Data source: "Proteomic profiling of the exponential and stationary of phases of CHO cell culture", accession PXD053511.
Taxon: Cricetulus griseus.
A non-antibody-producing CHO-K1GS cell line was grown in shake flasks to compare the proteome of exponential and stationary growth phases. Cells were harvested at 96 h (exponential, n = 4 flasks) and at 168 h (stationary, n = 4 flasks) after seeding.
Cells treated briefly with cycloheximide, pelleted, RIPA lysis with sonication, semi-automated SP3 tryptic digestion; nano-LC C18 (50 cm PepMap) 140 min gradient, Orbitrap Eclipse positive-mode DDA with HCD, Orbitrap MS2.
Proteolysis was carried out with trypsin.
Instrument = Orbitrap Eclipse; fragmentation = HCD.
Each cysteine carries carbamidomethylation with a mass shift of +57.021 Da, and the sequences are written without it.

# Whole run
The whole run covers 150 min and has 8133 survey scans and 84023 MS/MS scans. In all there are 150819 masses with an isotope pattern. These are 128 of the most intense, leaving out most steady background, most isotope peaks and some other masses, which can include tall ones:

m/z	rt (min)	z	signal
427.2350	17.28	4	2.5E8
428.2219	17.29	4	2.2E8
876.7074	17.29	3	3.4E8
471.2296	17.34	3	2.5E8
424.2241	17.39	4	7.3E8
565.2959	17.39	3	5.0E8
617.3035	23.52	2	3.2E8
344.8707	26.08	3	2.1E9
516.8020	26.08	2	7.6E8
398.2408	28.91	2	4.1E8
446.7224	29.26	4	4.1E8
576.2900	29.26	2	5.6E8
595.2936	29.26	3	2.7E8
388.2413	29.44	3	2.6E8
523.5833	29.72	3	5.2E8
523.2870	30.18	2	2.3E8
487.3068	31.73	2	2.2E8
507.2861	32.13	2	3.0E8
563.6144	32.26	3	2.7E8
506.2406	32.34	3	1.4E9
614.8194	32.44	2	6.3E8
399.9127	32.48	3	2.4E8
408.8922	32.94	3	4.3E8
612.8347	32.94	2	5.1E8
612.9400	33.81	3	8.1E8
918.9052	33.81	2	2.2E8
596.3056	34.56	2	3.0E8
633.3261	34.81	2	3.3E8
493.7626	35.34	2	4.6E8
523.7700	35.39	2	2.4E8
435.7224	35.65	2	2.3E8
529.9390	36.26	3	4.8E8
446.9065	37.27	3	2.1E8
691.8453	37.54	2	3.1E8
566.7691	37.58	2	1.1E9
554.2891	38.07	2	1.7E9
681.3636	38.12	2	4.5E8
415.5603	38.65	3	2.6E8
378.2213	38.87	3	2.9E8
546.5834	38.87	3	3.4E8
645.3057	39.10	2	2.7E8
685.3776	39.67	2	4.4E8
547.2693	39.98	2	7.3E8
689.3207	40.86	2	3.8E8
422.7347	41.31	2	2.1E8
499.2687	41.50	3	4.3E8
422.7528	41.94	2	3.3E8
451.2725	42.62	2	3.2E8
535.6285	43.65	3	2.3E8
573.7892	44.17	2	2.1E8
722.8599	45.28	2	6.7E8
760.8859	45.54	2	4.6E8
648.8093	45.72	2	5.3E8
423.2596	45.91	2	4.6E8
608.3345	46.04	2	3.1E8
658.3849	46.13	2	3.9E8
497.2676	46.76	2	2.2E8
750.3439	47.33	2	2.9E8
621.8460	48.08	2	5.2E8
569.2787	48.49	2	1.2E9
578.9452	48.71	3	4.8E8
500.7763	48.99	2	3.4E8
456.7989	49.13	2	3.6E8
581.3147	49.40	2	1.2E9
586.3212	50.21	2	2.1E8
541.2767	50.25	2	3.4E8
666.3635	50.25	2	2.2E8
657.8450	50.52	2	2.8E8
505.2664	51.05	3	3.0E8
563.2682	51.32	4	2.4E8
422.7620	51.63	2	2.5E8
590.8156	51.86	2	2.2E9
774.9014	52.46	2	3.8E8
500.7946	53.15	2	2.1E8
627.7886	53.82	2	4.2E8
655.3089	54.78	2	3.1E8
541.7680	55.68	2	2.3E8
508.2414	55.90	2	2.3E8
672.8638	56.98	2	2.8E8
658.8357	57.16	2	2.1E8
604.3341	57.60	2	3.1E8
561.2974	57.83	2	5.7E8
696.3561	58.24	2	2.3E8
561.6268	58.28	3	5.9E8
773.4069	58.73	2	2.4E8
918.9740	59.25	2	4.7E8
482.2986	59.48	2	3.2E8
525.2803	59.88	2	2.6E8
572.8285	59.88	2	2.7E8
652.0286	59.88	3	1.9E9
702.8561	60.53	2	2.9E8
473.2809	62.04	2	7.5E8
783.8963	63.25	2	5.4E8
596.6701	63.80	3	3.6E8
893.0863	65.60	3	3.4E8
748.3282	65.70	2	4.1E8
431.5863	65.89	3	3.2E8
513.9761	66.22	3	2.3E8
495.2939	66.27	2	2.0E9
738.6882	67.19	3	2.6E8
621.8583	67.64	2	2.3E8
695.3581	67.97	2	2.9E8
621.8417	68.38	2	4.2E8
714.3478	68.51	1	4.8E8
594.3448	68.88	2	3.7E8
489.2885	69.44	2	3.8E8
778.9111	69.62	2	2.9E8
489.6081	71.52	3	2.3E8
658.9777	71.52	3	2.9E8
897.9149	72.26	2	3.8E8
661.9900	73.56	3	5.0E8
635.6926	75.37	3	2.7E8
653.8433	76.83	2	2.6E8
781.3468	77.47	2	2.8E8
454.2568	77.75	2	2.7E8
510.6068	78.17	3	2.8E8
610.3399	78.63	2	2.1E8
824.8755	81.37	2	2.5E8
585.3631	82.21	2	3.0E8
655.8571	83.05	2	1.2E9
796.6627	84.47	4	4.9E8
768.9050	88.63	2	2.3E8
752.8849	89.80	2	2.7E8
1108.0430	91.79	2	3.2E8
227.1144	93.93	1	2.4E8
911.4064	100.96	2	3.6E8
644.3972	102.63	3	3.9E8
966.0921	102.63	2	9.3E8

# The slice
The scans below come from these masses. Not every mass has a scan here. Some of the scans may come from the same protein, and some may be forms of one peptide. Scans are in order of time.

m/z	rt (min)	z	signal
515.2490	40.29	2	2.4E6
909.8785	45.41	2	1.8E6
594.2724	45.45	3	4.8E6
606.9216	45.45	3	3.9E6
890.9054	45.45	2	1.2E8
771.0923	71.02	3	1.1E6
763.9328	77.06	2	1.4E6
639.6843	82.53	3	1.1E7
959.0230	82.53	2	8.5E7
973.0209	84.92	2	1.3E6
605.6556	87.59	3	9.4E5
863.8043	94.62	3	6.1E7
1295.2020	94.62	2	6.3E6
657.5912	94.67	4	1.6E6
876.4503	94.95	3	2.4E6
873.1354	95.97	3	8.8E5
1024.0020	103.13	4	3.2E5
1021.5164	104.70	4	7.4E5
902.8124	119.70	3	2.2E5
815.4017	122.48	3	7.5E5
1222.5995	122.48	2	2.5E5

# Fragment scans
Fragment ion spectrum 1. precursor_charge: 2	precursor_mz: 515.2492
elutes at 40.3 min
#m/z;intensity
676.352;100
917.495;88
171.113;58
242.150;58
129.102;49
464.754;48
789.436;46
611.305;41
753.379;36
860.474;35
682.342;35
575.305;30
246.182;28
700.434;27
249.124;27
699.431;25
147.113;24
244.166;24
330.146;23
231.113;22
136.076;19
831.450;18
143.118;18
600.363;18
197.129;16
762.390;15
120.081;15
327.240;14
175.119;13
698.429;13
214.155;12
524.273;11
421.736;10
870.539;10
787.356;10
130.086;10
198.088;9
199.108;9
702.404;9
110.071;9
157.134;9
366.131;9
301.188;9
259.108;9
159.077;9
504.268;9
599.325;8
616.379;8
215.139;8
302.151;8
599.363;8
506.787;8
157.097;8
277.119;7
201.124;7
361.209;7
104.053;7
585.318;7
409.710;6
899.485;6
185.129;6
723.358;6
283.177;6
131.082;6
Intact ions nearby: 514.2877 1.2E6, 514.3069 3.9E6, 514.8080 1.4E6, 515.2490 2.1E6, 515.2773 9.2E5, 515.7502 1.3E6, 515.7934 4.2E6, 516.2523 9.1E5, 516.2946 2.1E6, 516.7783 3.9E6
Interpreted peaks:
m/z 120.081: imm. F
m/z 129.102: y1-18
m/z 130.086: y1-17
m/z 136.076: imm. Y
m/z 147.113: y1
m/z 246.182: y2
m/z 249.124: a2
m/z 259.108: b2-18
m/z 277.119: b2
m/z 330.146: b3-18
m/z 361.209: y3
m/z 366.131: SYD internal
m/z 524.273: y4
m/z 611.305: y5
m/z 682.342: y6
m/z 753.379: y7
Peptide: EFAASYDVK (confidence 99%)
Looks chimeric with: LGALTAEEVK, 2+, precursor 515.79. Ions: b2 171.113, b3 242.150, y4 504.268, y5 575.305, y6 676.352, y7 789.436, y8 860.474, y9 917.495

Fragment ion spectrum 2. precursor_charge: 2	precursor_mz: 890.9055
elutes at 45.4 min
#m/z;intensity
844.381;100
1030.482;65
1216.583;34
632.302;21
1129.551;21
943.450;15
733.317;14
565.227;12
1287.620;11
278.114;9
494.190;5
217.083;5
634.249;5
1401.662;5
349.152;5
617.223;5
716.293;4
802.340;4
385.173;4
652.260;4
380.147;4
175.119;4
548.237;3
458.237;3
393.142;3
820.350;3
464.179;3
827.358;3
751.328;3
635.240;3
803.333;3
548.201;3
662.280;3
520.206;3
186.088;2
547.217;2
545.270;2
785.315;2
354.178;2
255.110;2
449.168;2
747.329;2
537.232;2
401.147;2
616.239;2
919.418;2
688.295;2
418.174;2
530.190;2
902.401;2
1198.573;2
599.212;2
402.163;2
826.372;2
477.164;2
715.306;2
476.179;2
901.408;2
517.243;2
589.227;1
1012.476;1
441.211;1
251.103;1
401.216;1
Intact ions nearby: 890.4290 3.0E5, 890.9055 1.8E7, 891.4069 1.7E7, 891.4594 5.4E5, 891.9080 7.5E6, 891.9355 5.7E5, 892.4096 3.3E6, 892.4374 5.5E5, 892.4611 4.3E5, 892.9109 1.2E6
Interpreted peaks:
m/z 175.119: y1
m/z 186.088: NA internal
m/z 217.083: b2
m/z 278.114: YN internal
m/z 349.152: YNA internal
m/z 380.147: b3
m/z 393.142: DYN internal
m/z 401.216: y3
m/z 441.211: y4-17
m/z 458.237: y4
m/z 464.179: DYNA internal
m/z 476.179: b4-18
m/z 477.164: b4-17
m/z 494.190: b4
m/z 537.232: a5
m/z 545.270: y5
m/z 547.217: b5-18
m/z 548.201: b5-17
m/z 565.227: b5
m/z 632.302: y6
m/z 634.249: b6-18
m/z 652.260: b6
m/z 733.317: b7-18
m/z 747.329: y7
m/z 751.328: b7
m/z 820.350: b8-18
m/z 826.372: y8-18
m/z 827.358: y8-17
m/z 844.381: y8
m/z 919.418: b9-18
m/z 943.450: y9
m/z 1012.476: y10-18
m/z 1030.482: y10
m/z 1129.551: y11
m/z 1198.573: y12-18
m/z 1216.583: y12
m/z 1287.620: y13
m/z 1401.662: y14
Peptide: TDYNASVSVPDSSGPER (confidence 99%)

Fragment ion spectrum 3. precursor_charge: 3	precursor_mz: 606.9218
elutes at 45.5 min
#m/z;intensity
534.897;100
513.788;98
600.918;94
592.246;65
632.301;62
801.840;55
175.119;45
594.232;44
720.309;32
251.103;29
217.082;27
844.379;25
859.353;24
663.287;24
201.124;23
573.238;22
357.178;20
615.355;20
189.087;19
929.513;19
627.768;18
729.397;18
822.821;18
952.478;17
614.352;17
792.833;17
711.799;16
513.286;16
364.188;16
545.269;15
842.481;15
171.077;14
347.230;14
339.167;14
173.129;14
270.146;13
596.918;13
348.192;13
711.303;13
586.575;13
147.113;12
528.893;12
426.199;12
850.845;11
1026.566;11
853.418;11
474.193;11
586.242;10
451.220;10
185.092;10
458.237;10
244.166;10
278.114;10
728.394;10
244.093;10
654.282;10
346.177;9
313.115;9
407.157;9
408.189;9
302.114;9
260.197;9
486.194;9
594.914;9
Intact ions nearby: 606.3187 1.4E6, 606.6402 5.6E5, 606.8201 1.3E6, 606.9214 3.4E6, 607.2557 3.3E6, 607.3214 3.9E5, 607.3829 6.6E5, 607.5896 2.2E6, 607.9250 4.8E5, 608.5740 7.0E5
Relative to scan 2, the neutral mass is about 37.95 Da heavier. Recurring here: that scan's b2, y1, y4, y5 and y6.
Interpreted peaks:
m/z 175.119: y1
m/z 189.087: a2
m/z 217.082: b2
m/z 458.237: y4
m/z 534.897: y15(3+)
m/z 545.269: y5
m/z 573.238: y16(3+)
m/z 600.918: p-18(3+)
m/z 627.768: y12(2+)
m/z 632.301: y6
m/z 654.282: y13-18(2+)
m/z 663.287: y13(2+)
m/z 711.303: y14-18(2+)
m/z 711.799: y14-17(2+)
m/z 720.309: y14(2+)
m/z 792.833: y15-18(2+)
m/z 801.840: y15(2+)
m/z 850.845: y16-17(2+)
m/z 859.353: y16(2+)
Peptide: TDYNASVSVPDSSGPER + a calcium ion in place of two protons (+37.947 Da) (site open) (confidence 90%)

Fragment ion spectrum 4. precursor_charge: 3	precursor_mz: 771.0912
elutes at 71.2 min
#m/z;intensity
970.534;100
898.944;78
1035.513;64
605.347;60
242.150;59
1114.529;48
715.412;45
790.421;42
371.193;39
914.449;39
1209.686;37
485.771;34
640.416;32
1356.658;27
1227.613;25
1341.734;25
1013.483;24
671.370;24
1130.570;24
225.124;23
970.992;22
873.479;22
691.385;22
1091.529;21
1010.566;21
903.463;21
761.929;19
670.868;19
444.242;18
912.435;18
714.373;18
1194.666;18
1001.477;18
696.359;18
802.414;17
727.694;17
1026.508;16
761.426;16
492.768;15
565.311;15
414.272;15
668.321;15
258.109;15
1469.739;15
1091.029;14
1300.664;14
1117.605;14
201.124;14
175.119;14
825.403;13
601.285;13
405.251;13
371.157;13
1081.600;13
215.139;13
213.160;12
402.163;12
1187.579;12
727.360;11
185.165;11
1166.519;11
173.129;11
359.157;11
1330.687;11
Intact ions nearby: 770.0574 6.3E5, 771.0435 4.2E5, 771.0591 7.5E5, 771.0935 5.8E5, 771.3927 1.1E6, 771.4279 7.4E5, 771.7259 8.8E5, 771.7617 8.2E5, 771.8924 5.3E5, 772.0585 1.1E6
Interpreted peaks:
m/z 173.129: a2
m/z 175.119: y1
m/z 201.124: b2
m/z 405.251: PPPL internal
m/z 444.242: b8(2+)
m/z 485.771: y10(2+)
m/z 492.768: b9(2+)
m/z 565.311: b5
m/z 671.370: b12(2+)
m/z 715.412: y7
m/z 761.426: y15(2+)
m/z 761.929: y15(2+)+i
m/z 790.421: b7
m/z 873.479: y9
m/z 970.534: y10
m/z 1117.605: y11
m/z 1194.666: b11
m/z 1341.734: b12
Peptide: LSHVQPQPPPLFPSAPATLASR (confidence 99%)
Looks chimeric with: IQEITEQLEITTSEYEKEK, 3+, precursor 771.06. Ions: b2 242.150, b3 371.193, y5 696.359, b6 714.373, y6 825.403, y7 912.435, y8 1013.483, y9 1114.529, y10 1227.613, y11 1356.658, y12 1469.739

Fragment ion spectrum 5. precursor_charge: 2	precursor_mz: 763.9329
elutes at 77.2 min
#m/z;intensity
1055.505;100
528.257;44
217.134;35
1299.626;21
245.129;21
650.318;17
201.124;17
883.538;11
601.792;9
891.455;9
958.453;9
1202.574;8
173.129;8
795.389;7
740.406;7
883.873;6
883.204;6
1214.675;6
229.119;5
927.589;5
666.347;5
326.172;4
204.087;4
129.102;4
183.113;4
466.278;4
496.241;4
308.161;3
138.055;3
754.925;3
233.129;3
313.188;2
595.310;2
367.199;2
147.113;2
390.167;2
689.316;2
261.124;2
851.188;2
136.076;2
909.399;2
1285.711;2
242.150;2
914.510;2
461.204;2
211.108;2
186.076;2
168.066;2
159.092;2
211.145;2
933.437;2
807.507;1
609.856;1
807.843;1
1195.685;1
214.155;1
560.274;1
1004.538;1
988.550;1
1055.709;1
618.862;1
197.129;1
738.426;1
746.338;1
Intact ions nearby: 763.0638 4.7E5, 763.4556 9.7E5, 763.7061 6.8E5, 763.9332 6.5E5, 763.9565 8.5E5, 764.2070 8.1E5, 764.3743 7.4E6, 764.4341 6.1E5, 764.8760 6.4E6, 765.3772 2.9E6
Interpreted peaks:
m/z 214.155: a2
m/z 242.150: b2
m/z 313.188: b3
m/z 754.925: p-18(2+)
m/z 891.455: y9
m/z 1004.538: y10
m/z 1214.675: y12
m/z 1285.711: y13
Peptide: QLAPLLPSLASSSSR (confidence 90%)

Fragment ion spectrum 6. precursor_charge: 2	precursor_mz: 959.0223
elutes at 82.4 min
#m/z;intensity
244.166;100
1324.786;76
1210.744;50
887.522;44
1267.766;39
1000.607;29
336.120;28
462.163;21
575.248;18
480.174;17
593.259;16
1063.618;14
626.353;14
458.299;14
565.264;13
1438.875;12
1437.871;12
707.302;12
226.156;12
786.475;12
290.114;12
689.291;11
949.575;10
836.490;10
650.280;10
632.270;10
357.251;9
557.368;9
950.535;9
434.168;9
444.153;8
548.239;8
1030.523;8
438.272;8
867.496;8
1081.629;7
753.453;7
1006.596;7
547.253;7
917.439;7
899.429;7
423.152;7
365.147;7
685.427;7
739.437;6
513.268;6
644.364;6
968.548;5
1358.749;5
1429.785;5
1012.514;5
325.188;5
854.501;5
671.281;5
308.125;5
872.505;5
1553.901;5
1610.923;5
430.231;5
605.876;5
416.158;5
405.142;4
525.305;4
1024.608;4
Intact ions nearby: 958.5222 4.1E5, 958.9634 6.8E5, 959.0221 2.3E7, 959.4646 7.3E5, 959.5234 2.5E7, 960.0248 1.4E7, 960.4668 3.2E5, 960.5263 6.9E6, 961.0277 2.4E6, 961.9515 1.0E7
Interpreted peaks:
m/z 226.156: y2-18
m/z 244.166: y2
m/z 290.114: b3-18
m/z 308.125: b3
m/z 325.188: LGGP internal
m/z 336.120: YGD internal
m/z 357.251: y3
m/z 365.147: b4
m/z 423.152: SYGD internal
m/z 430.231: TTQV internal
m/z 458.299: y4
m/z 462.163: b5-18
m/z 480.174: b5
m/z 557.368: y5
m/z 565.264: a6
m/z 575.248: b6-18
m/z 593.259: b6
m/z 605.876: y11(2+)
m/z 632.270: b7-18
m/z 650.280: b7
m/z 685.427: y6
m/z 689.291: b8-18
m/z 707.302: b8
m/z 786.475: y7
m/z 887.522: y8
m/z 899.429: b10-18
m/z 917.439: b10
m/z 1000.607: y9
m/z 1012.514: b11-18
m/z 1030.523: b11
m/z 1210.744: y11
m/z 1267.766: y12
m/z 1324.786: y13
m/z 1437.871: y14
m/z 1438.875: y14+i
Peptide: GSYGDLGGPIITTQVTIPK (confidence 99%)

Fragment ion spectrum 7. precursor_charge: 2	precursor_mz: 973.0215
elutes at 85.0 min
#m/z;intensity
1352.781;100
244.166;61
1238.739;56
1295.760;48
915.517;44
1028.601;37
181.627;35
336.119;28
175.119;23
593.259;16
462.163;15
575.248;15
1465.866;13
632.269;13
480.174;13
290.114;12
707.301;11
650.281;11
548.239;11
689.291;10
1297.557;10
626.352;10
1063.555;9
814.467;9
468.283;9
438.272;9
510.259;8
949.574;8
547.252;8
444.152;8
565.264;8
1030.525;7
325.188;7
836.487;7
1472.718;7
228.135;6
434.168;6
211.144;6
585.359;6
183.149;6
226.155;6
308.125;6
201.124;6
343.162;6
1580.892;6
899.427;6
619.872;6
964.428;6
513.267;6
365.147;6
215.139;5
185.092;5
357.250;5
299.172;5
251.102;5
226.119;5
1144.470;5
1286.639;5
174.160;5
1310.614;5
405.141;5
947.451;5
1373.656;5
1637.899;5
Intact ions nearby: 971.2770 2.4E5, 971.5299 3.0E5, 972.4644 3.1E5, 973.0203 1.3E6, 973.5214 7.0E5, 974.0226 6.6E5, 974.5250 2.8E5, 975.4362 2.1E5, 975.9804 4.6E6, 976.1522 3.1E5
Compared with scan 6, the neutral mass is about 28.00 Da heavier. Shared peaks include scan 6's b4, b5, b6, b7, b8, b11, y2 and y3. Moved by the same mass: that scan's y5 to 585.359, y7 to 814.467, y8 to 915.517, y9 to 1028.601, y11 to 1238.739.
Interpreted peaks:
m/z 183.149: PI-28 internal
m/z 211.144: PI internal
m/z 215.139: IT internal
m/z 226.155: y2-18
m/z 228.135: QV internal
m/z 244.166: y2
m/z 251.102: SY internal
m/z 290.114: b3-18
m/z 308.125: b3
m/z 325.188: LGGP internal
m/z 336.119: YGD internal
m/z 343.162: GDLG internal
m/z 357.250: y3
m/z 365.147: b4
m/z 462.163: b5-18
m/z 468.283: y4-18
m/z 480.174: b5
m/z 565.264: a6
m/z 575.248: b6-18
m/z 585.359: y5
m/z 593.259: b6
m/z 619.872: y11(2+)
m/z 632.269: b7-18
m/z 650.281: b7
m/z 689.291: b8-18
m/z 707.301: b8
m/z 814.467: y7
m/z 899.427: b10-18
m/z 915.517: y8
m/z 1028.601: y9
m/z 1030.525: b11
m/z 1238.739: y11
m/z 1295.760: y12
m/z 1352.781: y13
m/z 1465.866: y14
m/z 1580.892: y15
Peptide: GSYGDLGGPIITTQVT(fo)IPK (confidence 90%)

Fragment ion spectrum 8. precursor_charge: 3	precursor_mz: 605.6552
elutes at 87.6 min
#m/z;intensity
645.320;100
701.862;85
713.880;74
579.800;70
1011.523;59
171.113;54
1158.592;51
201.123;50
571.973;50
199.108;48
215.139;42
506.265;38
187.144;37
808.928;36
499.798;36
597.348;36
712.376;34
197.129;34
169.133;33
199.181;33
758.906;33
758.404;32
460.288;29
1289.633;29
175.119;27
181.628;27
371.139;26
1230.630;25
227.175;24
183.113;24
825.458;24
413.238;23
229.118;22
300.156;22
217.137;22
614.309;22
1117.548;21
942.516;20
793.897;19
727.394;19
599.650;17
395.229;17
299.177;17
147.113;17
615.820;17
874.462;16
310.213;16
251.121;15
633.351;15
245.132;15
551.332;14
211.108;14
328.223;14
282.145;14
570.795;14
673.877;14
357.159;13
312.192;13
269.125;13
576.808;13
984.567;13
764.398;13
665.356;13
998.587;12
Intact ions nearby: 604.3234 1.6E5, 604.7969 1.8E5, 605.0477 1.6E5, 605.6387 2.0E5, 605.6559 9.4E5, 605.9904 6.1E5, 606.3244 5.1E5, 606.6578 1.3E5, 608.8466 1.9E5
Interpreted peaks:
m/z 171.113: a2
m/z 175.119: y1
m/z 187.144: TL-28 internal
m/z 197.129: TL-18 internal
m/z 199.108: b2
m/z 199.181: LI-28 internal
m/z 215.139: TL internal
m/z 217.137: IM-28 internal
m/z 227.175: LI internal
m/z 245.132: IM internal
m/z 282.145: b3-18
m/z 299.177: y5(2+)
m/z 300.156: b3
m/z 310.213: TLI-18 internal
m/z 312.192: PTL internal
m/z 328.223: TLI internal
m/z 395.229: b4-18
m/z 413.238: b4
m/z 460.288: y4
m/z 506.265: y9(2+)
m/z 570.795: y10-18(2+)
m/z 571.973: y15(3+)
m/z 579.800: y10(2+)
m/z 597.348: y5
m/z 599.650: p-18(3+)
m/z 645.320: y11(2+)
m/z 701.862: y12(2+)
m/z 712.376: y6
m/z 758.404: y13(2+)
m/z 758.906: y13(2+)+i
m/z 808.928: y14(2+)
m/z 825.458: y7
m/z 1011.523: y9
m/z 1158.592: y10
m/z 1289.633: y11
Peptide: TPTLIMFGELDHTLAR (confidence 99%)
Looks chimeric with: EVCPVLDQFLCHVAK, 3+, precursor 605.64. Ions: y1 147.113, b2 229.118, y5 614.309, y6 727.394, y7 874.462, y9 1117.548, y10 1230.630

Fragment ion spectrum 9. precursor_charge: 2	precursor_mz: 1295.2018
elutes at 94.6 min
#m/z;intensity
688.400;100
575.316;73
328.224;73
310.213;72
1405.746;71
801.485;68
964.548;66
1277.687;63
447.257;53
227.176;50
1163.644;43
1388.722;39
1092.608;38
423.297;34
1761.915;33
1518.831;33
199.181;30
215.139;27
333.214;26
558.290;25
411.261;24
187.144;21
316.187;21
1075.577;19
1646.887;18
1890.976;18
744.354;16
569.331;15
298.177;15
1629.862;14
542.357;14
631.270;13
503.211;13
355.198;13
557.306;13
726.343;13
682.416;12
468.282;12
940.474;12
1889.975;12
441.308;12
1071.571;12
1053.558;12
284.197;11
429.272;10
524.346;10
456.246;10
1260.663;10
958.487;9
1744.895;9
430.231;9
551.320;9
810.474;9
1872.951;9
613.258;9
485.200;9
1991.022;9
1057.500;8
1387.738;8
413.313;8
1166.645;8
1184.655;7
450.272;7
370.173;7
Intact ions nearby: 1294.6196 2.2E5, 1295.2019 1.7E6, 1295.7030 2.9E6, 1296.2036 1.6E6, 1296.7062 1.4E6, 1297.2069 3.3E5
Interpreted peaks:
m/z 187.144: IT-28 internal
m/z 199.181: a2
m/z 215.139: IT internal
m/z 227.176: b2
m/z 310.213: b3-18
m/z 316.187: y3-17
m/z 328.224: b3
m/z 333.214: y3
m/z 413.313: a4
m/z 423.297: b4-18
m/z 429.272: ITIT internal
m/z 430.231: y4-17
m/z 441.308: b4
m/z 447.257: y4
m/z 524.346: b5-18
m/z 542.357: b5
m/z 557.306: y5-18
m/z 558.290: y5-17
m/z 575.316: y5
m/z 682.416: b7-18
m/z 688.400: y6
m/z 801.485: y7
m/z 810.474: b8-18
m/z 964.548: y8
m/z 1053.558: b10-18
m/z 1071.571: b10
m/z 1075.577: y9-17
m/z 1092.608: y9
m/z 1163.644: y10
m/z 1166.645: b11-18
m/z 1184.655: b11
m/z 1260.663: y11-17
m/z 1277.687: y11
m/z 1387.738: y12-18
m/z 1388.722: y12-17
m/z 1405.746: y12
m/z 1518.831: y13
m/z 1629.862: y14-17
m/z 1646.887: y14
m/z 1744.895: y15-17
m/z 1761.915: y15
m/z 1872.951: y16-17
m/z 1889.975: y16
m/z 1890.976: y16+i
m/z 1991.022: y17
Peptide: IITITGTQDQIQNAQYLLQNSVK (confidence 99%)

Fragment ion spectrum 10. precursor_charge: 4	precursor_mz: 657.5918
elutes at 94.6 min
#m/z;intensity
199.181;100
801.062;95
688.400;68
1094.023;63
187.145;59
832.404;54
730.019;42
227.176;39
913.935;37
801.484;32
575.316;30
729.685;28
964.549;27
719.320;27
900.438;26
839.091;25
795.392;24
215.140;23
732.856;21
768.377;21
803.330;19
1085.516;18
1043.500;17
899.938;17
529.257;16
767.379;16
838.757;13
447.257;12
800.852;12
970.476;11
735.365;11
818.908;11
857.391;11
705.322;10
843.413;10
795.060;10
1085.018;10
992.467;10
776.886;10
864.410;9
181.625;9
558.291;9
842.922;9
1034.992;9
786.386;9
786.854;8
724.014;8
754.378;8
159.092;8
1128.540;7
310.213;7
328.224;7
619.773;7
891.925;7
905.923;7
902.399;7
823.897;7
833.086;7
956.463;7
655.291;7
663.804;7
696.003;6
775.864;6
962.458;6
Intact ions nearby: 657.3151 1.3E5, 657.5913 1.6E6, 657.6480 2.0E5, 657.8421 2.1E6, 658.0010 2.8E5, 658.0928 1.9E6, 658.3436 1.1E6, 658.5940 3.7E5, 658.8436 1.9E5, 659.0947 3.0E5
Interpreted peaks:
m/z 199.181: a2
m/z 227.176: b2
m/z 310.213: b3-18
m/z 328.224: b3
m/z 447.257: y4
m/z 558.291: y5-17
m/z 575.316: y5
m/z 688.400: y6
m/z 801.484: y7
m/z 891.925: y15-17(2+)
m/z 900.438: y15(2+)
m/z 964.549: y8
m/z 1034.992: y18-17(2+)
m/z 1043.500: y18(2+)
m/z 1085.018: y19-18(2+)
m/z 1085.516: y19-17(2+)
m/z 1094.023: y19(2+)
Peptide: IITITGTQDQIQNAQYLLQNSVK + a calcium ion in place of two protons (+37.947 Da) (site open) (confidence 40%)

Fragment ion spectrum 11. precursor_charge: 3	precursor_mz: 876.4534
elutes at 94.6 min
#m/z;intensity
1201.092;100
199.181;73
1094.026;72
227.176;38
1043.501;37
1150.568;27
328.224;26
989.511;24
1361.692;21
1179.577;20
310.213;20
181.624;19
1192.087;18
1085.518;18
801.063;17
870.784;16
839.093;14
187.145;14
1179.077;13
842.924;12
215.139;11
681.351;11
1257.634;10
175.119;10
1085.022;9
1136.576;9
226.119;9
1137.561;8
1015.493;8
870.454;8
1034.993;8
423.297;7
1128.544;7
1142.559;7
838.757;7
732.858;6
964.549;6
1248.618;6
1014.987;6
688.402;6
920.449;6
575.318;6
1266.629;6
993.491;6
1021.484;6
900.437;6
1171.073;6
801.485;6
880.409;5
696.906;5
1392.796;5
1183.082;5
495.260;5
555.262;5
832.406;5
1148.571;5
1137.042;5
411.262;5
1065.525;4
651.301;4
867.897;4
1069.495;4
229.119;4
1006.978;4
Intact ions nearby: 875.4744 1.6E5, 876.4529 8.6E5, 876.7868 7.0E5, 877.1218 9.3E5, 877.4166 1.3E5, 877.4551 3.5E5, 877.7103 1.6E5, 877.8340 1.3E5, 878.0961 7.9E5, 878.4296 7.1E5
Relative to scan 9, this peptide measures about 37.95 Da heavier. Shared peaks include that scan's b2, b3, y5, y6, y7 and y8.
Interpreted peaks:
m/z 187.145: IT-28 internal
m/z 199.181: a2
m/z 215.139: IT internal
m/z 227.176: b2
m/z 310.213: b3-18
m/z 328.224: b3
m/z 423.297: b4-18
m/z 575.318: y5
m/z 688.402: y6
m/z 801.063: y21(3+)
m/z 801.485: y7
m/z 838.757: y22(3+)
m/z 839.093: y22(3+)+i
m/z 870.454: p-18(3+)
m/z 870.784: p-17(3+)
m/z 900.437: y15(2+)
m/z 964.549: y8
m/z 1014.987: y17(2+)
m/z 1015.493: y17(2+)+i
m/z 1034.993: y18-17(2+)
m/z 1043.501: y18(2+)
m/z 1085.022: y19-18(2+)
m/z 1085.518: y19-17(2+)
m/z 1094.026: y19(2+)
m/z 1150.568: y20(2+)
m/z 1192.087: y21-18(2+)
m/z 1201.092: y21(2+)
m/z 1248.618: y22-18(2+)
m/z 1257.634: y22(2+)
Peptide: IITITGTQDQIQNAQYLLQNSVK with a calcium ion in place of two protons (+37.947 Da); the site is not settled (confidence 90%)

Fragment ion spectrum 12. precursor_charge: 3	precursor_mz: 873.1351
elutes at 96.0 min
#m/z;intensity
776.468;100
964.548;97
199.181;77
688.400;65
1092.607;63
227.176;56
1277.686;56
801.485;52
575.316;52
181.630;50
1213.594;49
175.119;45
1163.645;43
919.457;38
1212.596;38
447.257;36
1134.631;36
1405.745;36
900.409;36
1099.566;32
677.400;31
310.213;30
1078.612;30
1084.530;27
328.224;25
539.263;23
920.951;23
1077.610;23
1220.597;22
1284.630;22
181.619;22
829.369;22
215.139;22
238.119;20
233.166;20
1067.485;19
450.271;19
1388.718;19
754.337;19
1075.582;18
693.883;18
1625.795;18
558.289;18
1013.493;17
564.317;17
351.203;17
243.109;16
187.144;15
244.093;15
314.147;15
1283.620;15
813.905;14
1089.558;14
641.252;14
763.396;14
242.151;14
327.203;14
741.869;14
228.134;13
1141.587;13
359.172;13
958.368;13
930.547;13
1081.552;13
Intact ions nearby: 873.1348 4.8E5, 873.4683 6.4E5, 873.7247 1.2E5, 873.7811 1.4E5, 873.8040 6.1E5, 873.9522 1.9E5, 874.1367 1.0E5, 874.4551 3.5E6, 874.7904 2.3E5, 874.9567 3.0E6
Interpreted peaks:
m/z 187.144: IT-28 internal
m/z 199.181: a2
m/z 215.139: IT internal
m/z 227.176: b2
m/z 242.151: QI internal
m/z 243.109: QN internal
m/z 244.093: QD internal
m/z 310.213: b3-18
m/z 314.147: QNA internal
m/z 328.224: b3
m/z 447.257: y4
m/z 558.289: y5-17
m/z 575.316: y5
m/z 688.400: y6
m/z 801.485: y7
m/z 964.548: y8
m/z 1075.582: y9-17
m/z 1081.552: b10-18
m/z 1092.607: y9
m/z 1099.566: b10
m/z 1163.645: y10
m/z 1277.686: y11
m/z 1388.718: y12-17
m/z 1405.745: y12
Peptide: IITITGT(fo)QDQIQNAQYLLQNSVK (confidence 45%); IITIT(fo)GTQDQIQNAQYLLQNSVK (confidence 40%)
These differ only in where the modification sits.

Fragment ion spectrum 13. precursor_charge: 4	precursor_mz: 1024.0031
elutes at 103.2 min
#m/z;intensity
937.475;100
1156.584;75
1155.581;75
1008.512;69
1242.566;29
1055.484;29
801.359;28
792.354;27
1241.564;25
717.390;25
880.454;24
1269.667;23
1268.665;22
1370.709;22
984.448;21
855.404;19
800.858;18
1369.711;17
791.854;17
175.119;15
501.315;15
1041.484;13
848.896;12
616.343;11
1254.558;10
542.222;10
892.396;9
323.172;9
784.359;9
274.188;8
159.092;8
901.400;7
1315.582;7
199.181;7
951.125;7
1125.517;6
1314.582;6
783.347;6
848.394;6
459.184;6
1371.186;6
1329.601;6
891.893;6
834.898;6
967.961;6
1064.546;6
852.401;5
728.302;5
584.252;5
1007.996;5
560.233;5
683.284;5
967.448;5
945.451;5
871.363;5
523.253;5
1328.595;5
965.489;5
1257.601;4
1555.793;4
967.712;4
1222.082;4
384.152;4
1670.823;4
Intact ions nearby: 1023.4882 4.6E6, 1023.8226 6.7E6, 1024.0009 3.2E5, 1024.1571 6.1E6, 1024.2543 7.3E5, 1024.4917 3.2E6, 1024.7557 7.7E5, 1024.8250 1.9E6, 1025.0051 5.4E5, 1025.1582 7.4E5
Interpreted peaks:
m/z 199.181: a2
m/z 852.401: y6
m/z 965.489: y7
m/z 1125.517: y8
m/z 1254.558: y9
Peptide: IIPTLEEGLQLPSPTATSQLPLESDAVECLNYQHYK and a calcium ion in place of two protons (+37.947 Da), position not fixed by the fragments (confidence 40%)

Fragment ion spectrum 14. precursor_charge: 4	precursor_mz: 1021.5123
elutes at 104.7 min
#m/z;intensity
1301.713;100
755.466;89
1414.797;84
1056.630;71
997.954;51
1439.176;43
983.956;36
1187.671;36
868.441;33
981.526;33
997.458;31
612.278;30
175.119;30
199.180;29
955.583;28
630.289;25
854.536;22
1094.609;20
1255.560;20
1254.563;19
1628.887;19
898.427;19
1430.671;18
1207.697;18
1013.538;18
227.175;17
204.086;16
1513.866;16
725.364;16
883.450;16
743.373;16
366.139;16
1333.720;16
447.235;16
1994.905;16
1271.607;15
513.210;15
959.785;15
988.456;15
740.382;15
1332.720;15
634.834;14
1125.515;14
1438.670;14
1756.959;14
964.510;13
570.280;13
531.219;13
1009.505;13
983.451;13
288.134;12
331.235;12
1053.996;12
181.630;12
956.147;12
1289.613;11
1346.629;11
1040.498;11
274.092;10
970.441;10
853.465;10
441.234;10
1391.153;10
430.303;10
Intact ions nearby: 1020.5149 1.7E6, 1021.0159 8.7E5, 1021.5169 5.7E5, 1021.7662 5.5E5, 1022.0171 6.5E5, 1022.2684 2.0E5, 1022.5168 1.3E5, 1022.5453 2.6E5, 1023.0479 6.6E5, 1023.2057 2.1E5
Interpreted peaks:
m/z 199.180: a2
m/z 227.175: b2
m/z 447.235: y3
m/z 853.465: b8
m/z 988.456: y16-18(2+)
m/z 997.458: y16(2+)
m/z 997.954: y16(2+)+i
m/z 1053.996: y17(2+)
m/z 1094.609: b10
m/z 1125.515: y8
m/z 1207.697: b11
m/z 1254.563: y9
m/z 1255.560: y9+i
m/z 1346.629: y23(2+)
m/z 1438.670: y25(2+)
m/z 1439.176: y25(2+)+i
Peptide: IIPTLEEGLQLPSPTATSQLPLES(fo)DAVECLNYQHYK (confidence 30%)

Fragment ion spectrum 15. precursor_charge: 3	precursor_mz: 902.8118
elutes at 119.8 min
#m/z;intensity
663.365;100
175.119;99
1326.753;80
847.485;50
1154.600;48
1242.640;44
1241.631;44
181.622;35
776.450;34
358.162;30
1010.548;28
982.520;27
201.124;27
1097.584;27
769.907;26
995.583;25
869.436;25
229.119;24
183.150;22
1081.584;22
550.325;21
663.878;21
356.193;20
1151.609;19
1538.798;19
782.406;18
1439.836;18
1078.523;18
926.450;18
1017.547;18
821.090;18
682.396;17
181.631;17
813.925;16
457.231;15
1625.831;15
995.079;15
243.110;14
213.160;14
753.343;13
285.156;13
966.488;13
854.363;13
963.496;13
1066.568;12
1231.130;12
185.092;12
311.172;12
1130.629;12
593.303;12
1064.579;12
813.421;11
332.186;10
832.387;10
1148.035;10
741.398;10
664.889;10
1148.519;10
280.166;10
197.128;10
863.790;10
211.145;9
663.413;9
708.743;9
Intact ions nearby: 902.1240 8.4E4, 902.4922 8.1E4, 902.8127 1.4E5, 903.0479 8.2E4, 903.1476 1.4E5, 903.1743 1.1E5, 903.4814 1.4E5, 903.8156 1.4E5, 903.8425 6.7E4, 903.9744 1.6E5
Interpreted peaks:
m/z 175.119: y1
m/z 183.150: LP-28 internal
m/z 185.092: SP internal
m/z 201.124: a2
m/z 211.145: LP internal
m/z 213.160: VL internal
m/z 229.119: b2
m/z 285.156: NAV internal
m/z 332.186: y5(2+)
m/z 358.162: b3
m/z 457.231: b4
m/z 663.365: y5
m/z 753.343: b7-17
m/z 769.907: y14(2+)
m/z 776.450: y6
m/z 813.421: y15(2+)
m/z 813.925: y15(2+)+i
m/z 847.485: y7
m/z 869.436: b8
m/z 982.520: b9
m/z 1010.548: y8
m/z 1081.584: b10
m/z 1097.584: y9
m/z 1154.600: y10
m/z 1231.130: y23-17(2+)
m/z 1241.631: y11
m/z 1242.640: y11+i
m/z 1538.798: y14
m/z 1625.831: y15
Peptide: DLEVQNAVLVSPSLSGSYALPFLMR (confidence 99%)
Looks chimeric with: QNLQSFPEPLIIPVLYLTNLTHR, 3+, precursor 902.84. Ions: b2 243.110, b3 356.193, y6 741.398, y8 1017.547, y9 1130.629, y11 1326.753, y12 1439.836

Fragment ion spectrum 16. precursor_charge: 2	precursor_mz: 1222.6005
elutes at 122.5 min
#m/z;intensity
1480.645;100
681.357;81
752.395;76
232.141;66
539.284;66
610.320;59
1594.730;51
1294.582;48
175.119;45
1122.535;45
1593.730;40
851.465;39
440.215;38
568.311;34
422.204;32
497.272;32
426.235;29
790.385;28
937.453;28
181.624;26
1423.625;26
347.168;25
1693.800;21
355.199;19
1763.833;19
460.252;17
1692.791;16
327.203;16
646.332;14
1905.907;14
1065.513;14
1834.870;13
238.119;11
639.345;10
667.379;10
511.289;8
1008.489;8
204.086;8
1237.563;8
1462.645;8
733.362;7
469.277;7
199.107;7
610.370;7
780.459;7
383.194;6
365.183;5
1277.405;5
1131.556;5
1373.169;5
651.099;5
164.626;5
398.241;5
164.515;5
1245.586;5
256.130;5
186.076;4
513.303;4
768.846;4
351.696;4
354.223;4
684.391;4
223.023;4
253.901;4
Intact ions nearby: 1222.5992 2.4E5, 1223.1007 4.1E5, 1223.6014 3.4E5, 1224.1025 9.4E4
Interpreted peaks:
m/z 175.119: y1
m/z 199.107: PT internal
m/z 232.141: y2
m/z 238.119: PTG-18 internal
m/z 256.130: PTG internal
m/z 347.168: y3
m/z 355.199: a4
m/z 365.183: b4-18
m/z 383.194: b4
m/z 422.204: b5-18
m/z 426.235: PTGVA internal
m/z 440.215: b5
m/z 460.252: y4
m/z 497.272: PTGVAA internal
m/z 511.289: a6
m/z 539.284: b6
m/z 610.320: b7
m/z 646.332: y5
m/z 681.357: b8
m/z 733.362: y6
m/z 752.395: b9
m/z 790.385: y7
m/z 851.465: b10
m/z 937.453: y8
m/z 1008.489: y9
m/z 1065.513: y10
m/z 1122.535: y11
m/z 1237.563: y12
m/z 1294.582: y13
m/z 1423.625: y14
m/z 1462.645: y15-18
m/z 1480.645: y15
m/z 1593.730: y16
m/z 1594.730: y16+i
m/z 1692.791: y17
m/z 1693.800: y17+i
m/z 1763.833: y18
m/z 1834.870: y19
m/z 1905.907: y20
Peptide: (ac)-AAPTGVAAAVLGEGDGGAFGSWLDGR (confidence 99%)

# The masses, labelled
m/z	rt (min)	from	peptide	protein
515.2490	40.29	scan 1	EFAASYDVK	Gpx4
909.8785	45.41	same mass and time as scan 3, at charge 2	TDYNASVSVPDSSGPER plus a calcium ion in place of two protons (+37.947 Da), site not determined	Hnrnpk
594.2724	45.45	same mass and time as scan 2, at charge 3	TDYNASVSVPDSSGPER	Hnrnpk
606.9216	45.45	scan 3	TDYNASVSVPDSSGPER + a calcium ion in place of two protons (+37.947 Da) (site open)	Hnrnpk
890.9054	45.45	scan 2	TDYNASVSVPDSSGPER	Hnrnpk
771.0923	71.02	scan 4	LSHVQPQPPPLFPSAPATLASR	Hnrnpdl
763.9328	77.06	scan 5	QLAPLLPSLASSSSR	Hnrnpdl
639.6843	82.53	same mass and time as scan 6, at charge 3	GSYGDLGGPIITTQVTIPK	Hnrnpk
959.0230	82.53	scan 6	GSYGDLGGPIITTQVTIPK	Hnrnpk
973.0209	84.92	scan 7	GSYGDLGGPIITTQVT(fo)IPK	Hnrnpk
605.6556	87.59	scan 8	TPTLIMFGELDHTLAR	Protein ABHD14A (A0A8C2MLD1)
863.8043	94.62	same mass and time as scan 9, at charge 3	IITITGTQDQIQNAQYLLQNSVK	Hnrnpk
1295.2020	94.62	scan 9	IITITGTQDQIQNAQYLLQNSVK	Hnrnpk
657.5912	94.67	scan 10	IITITGTQDQIQNAQYLLQNSVK + a calcium ion in place of two protons (+37.947 Da) (site open) (only a guess)	Hnrnpk, if the peptide is right
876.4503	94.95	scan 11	IITITGTQDQIQNAQYLLQNSVK with a calcium ion in place of two protons (+37.947 Da); the site is not settled	Hnrnpk
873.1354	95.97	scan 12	IITITGT(fo)QDQIQNAQYLLQNSVK (site uncertain)	Hnrnpk
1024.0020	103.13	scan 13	IIPTLEEGLQLPSPTATSQLPLESDAVECLNYQHYK, carrying a calcium ion in place of two protons (+37.947 Da) at an undetermined site (only a guess)	Hnrnpk, if the peptide is right
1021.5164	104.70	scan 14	IIPTLEEGLQLPSPTATSQLPLES(fo)DAVECLNYQHYK (only a guess)	Hnrnpk, if the peptide is right
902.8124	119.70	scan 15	DLEVQNAVLVSPSLSGSYALPFLMR	Protein ABHD14A (A0A8C2MLD1)
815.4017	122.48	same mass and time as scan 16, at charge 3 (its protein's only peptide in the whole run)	(ac)-AAPTGVAAAVLGEGDGGAFGSWLDGR	Coiled-coil domain-containing protein 43 (A0A8C2MJV5) (rests on one peptide)
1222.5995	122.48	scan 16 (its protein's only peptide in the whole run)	(ac)-AAPTGVAAAVLGEGDGGAFGSWLDGR	Coiled-coil domain-containing protein 43 (A0A8C2MJV5) (rests on one peptide)

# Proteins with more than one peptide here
- Scans 2, 3, 6, 7, 9, 11 and 12: 3 peptides of Heterogeneous nuclear ribonucleoprotein K (Hnrnpk, A0A8C2MJP9). These scans cover residues 70-86, 399-417 and 455-477 of its 484 residues. Scans 10, 13 and 14 may belong here too.
- Scans 4 and 5: 2 peptides of Heterogeneous nuclear ribonucleoprotein D-like (Hnrnpdl, A0A8C2LUA3). These scans cover residues 7-28 and 40-54 of its 425 residues.
- Scans 8 and 15: 2 peptides of Protein ABHD14A (A0A8C2MLD1). These scans cover residues 147-171 and 200-215 of its 259 residues.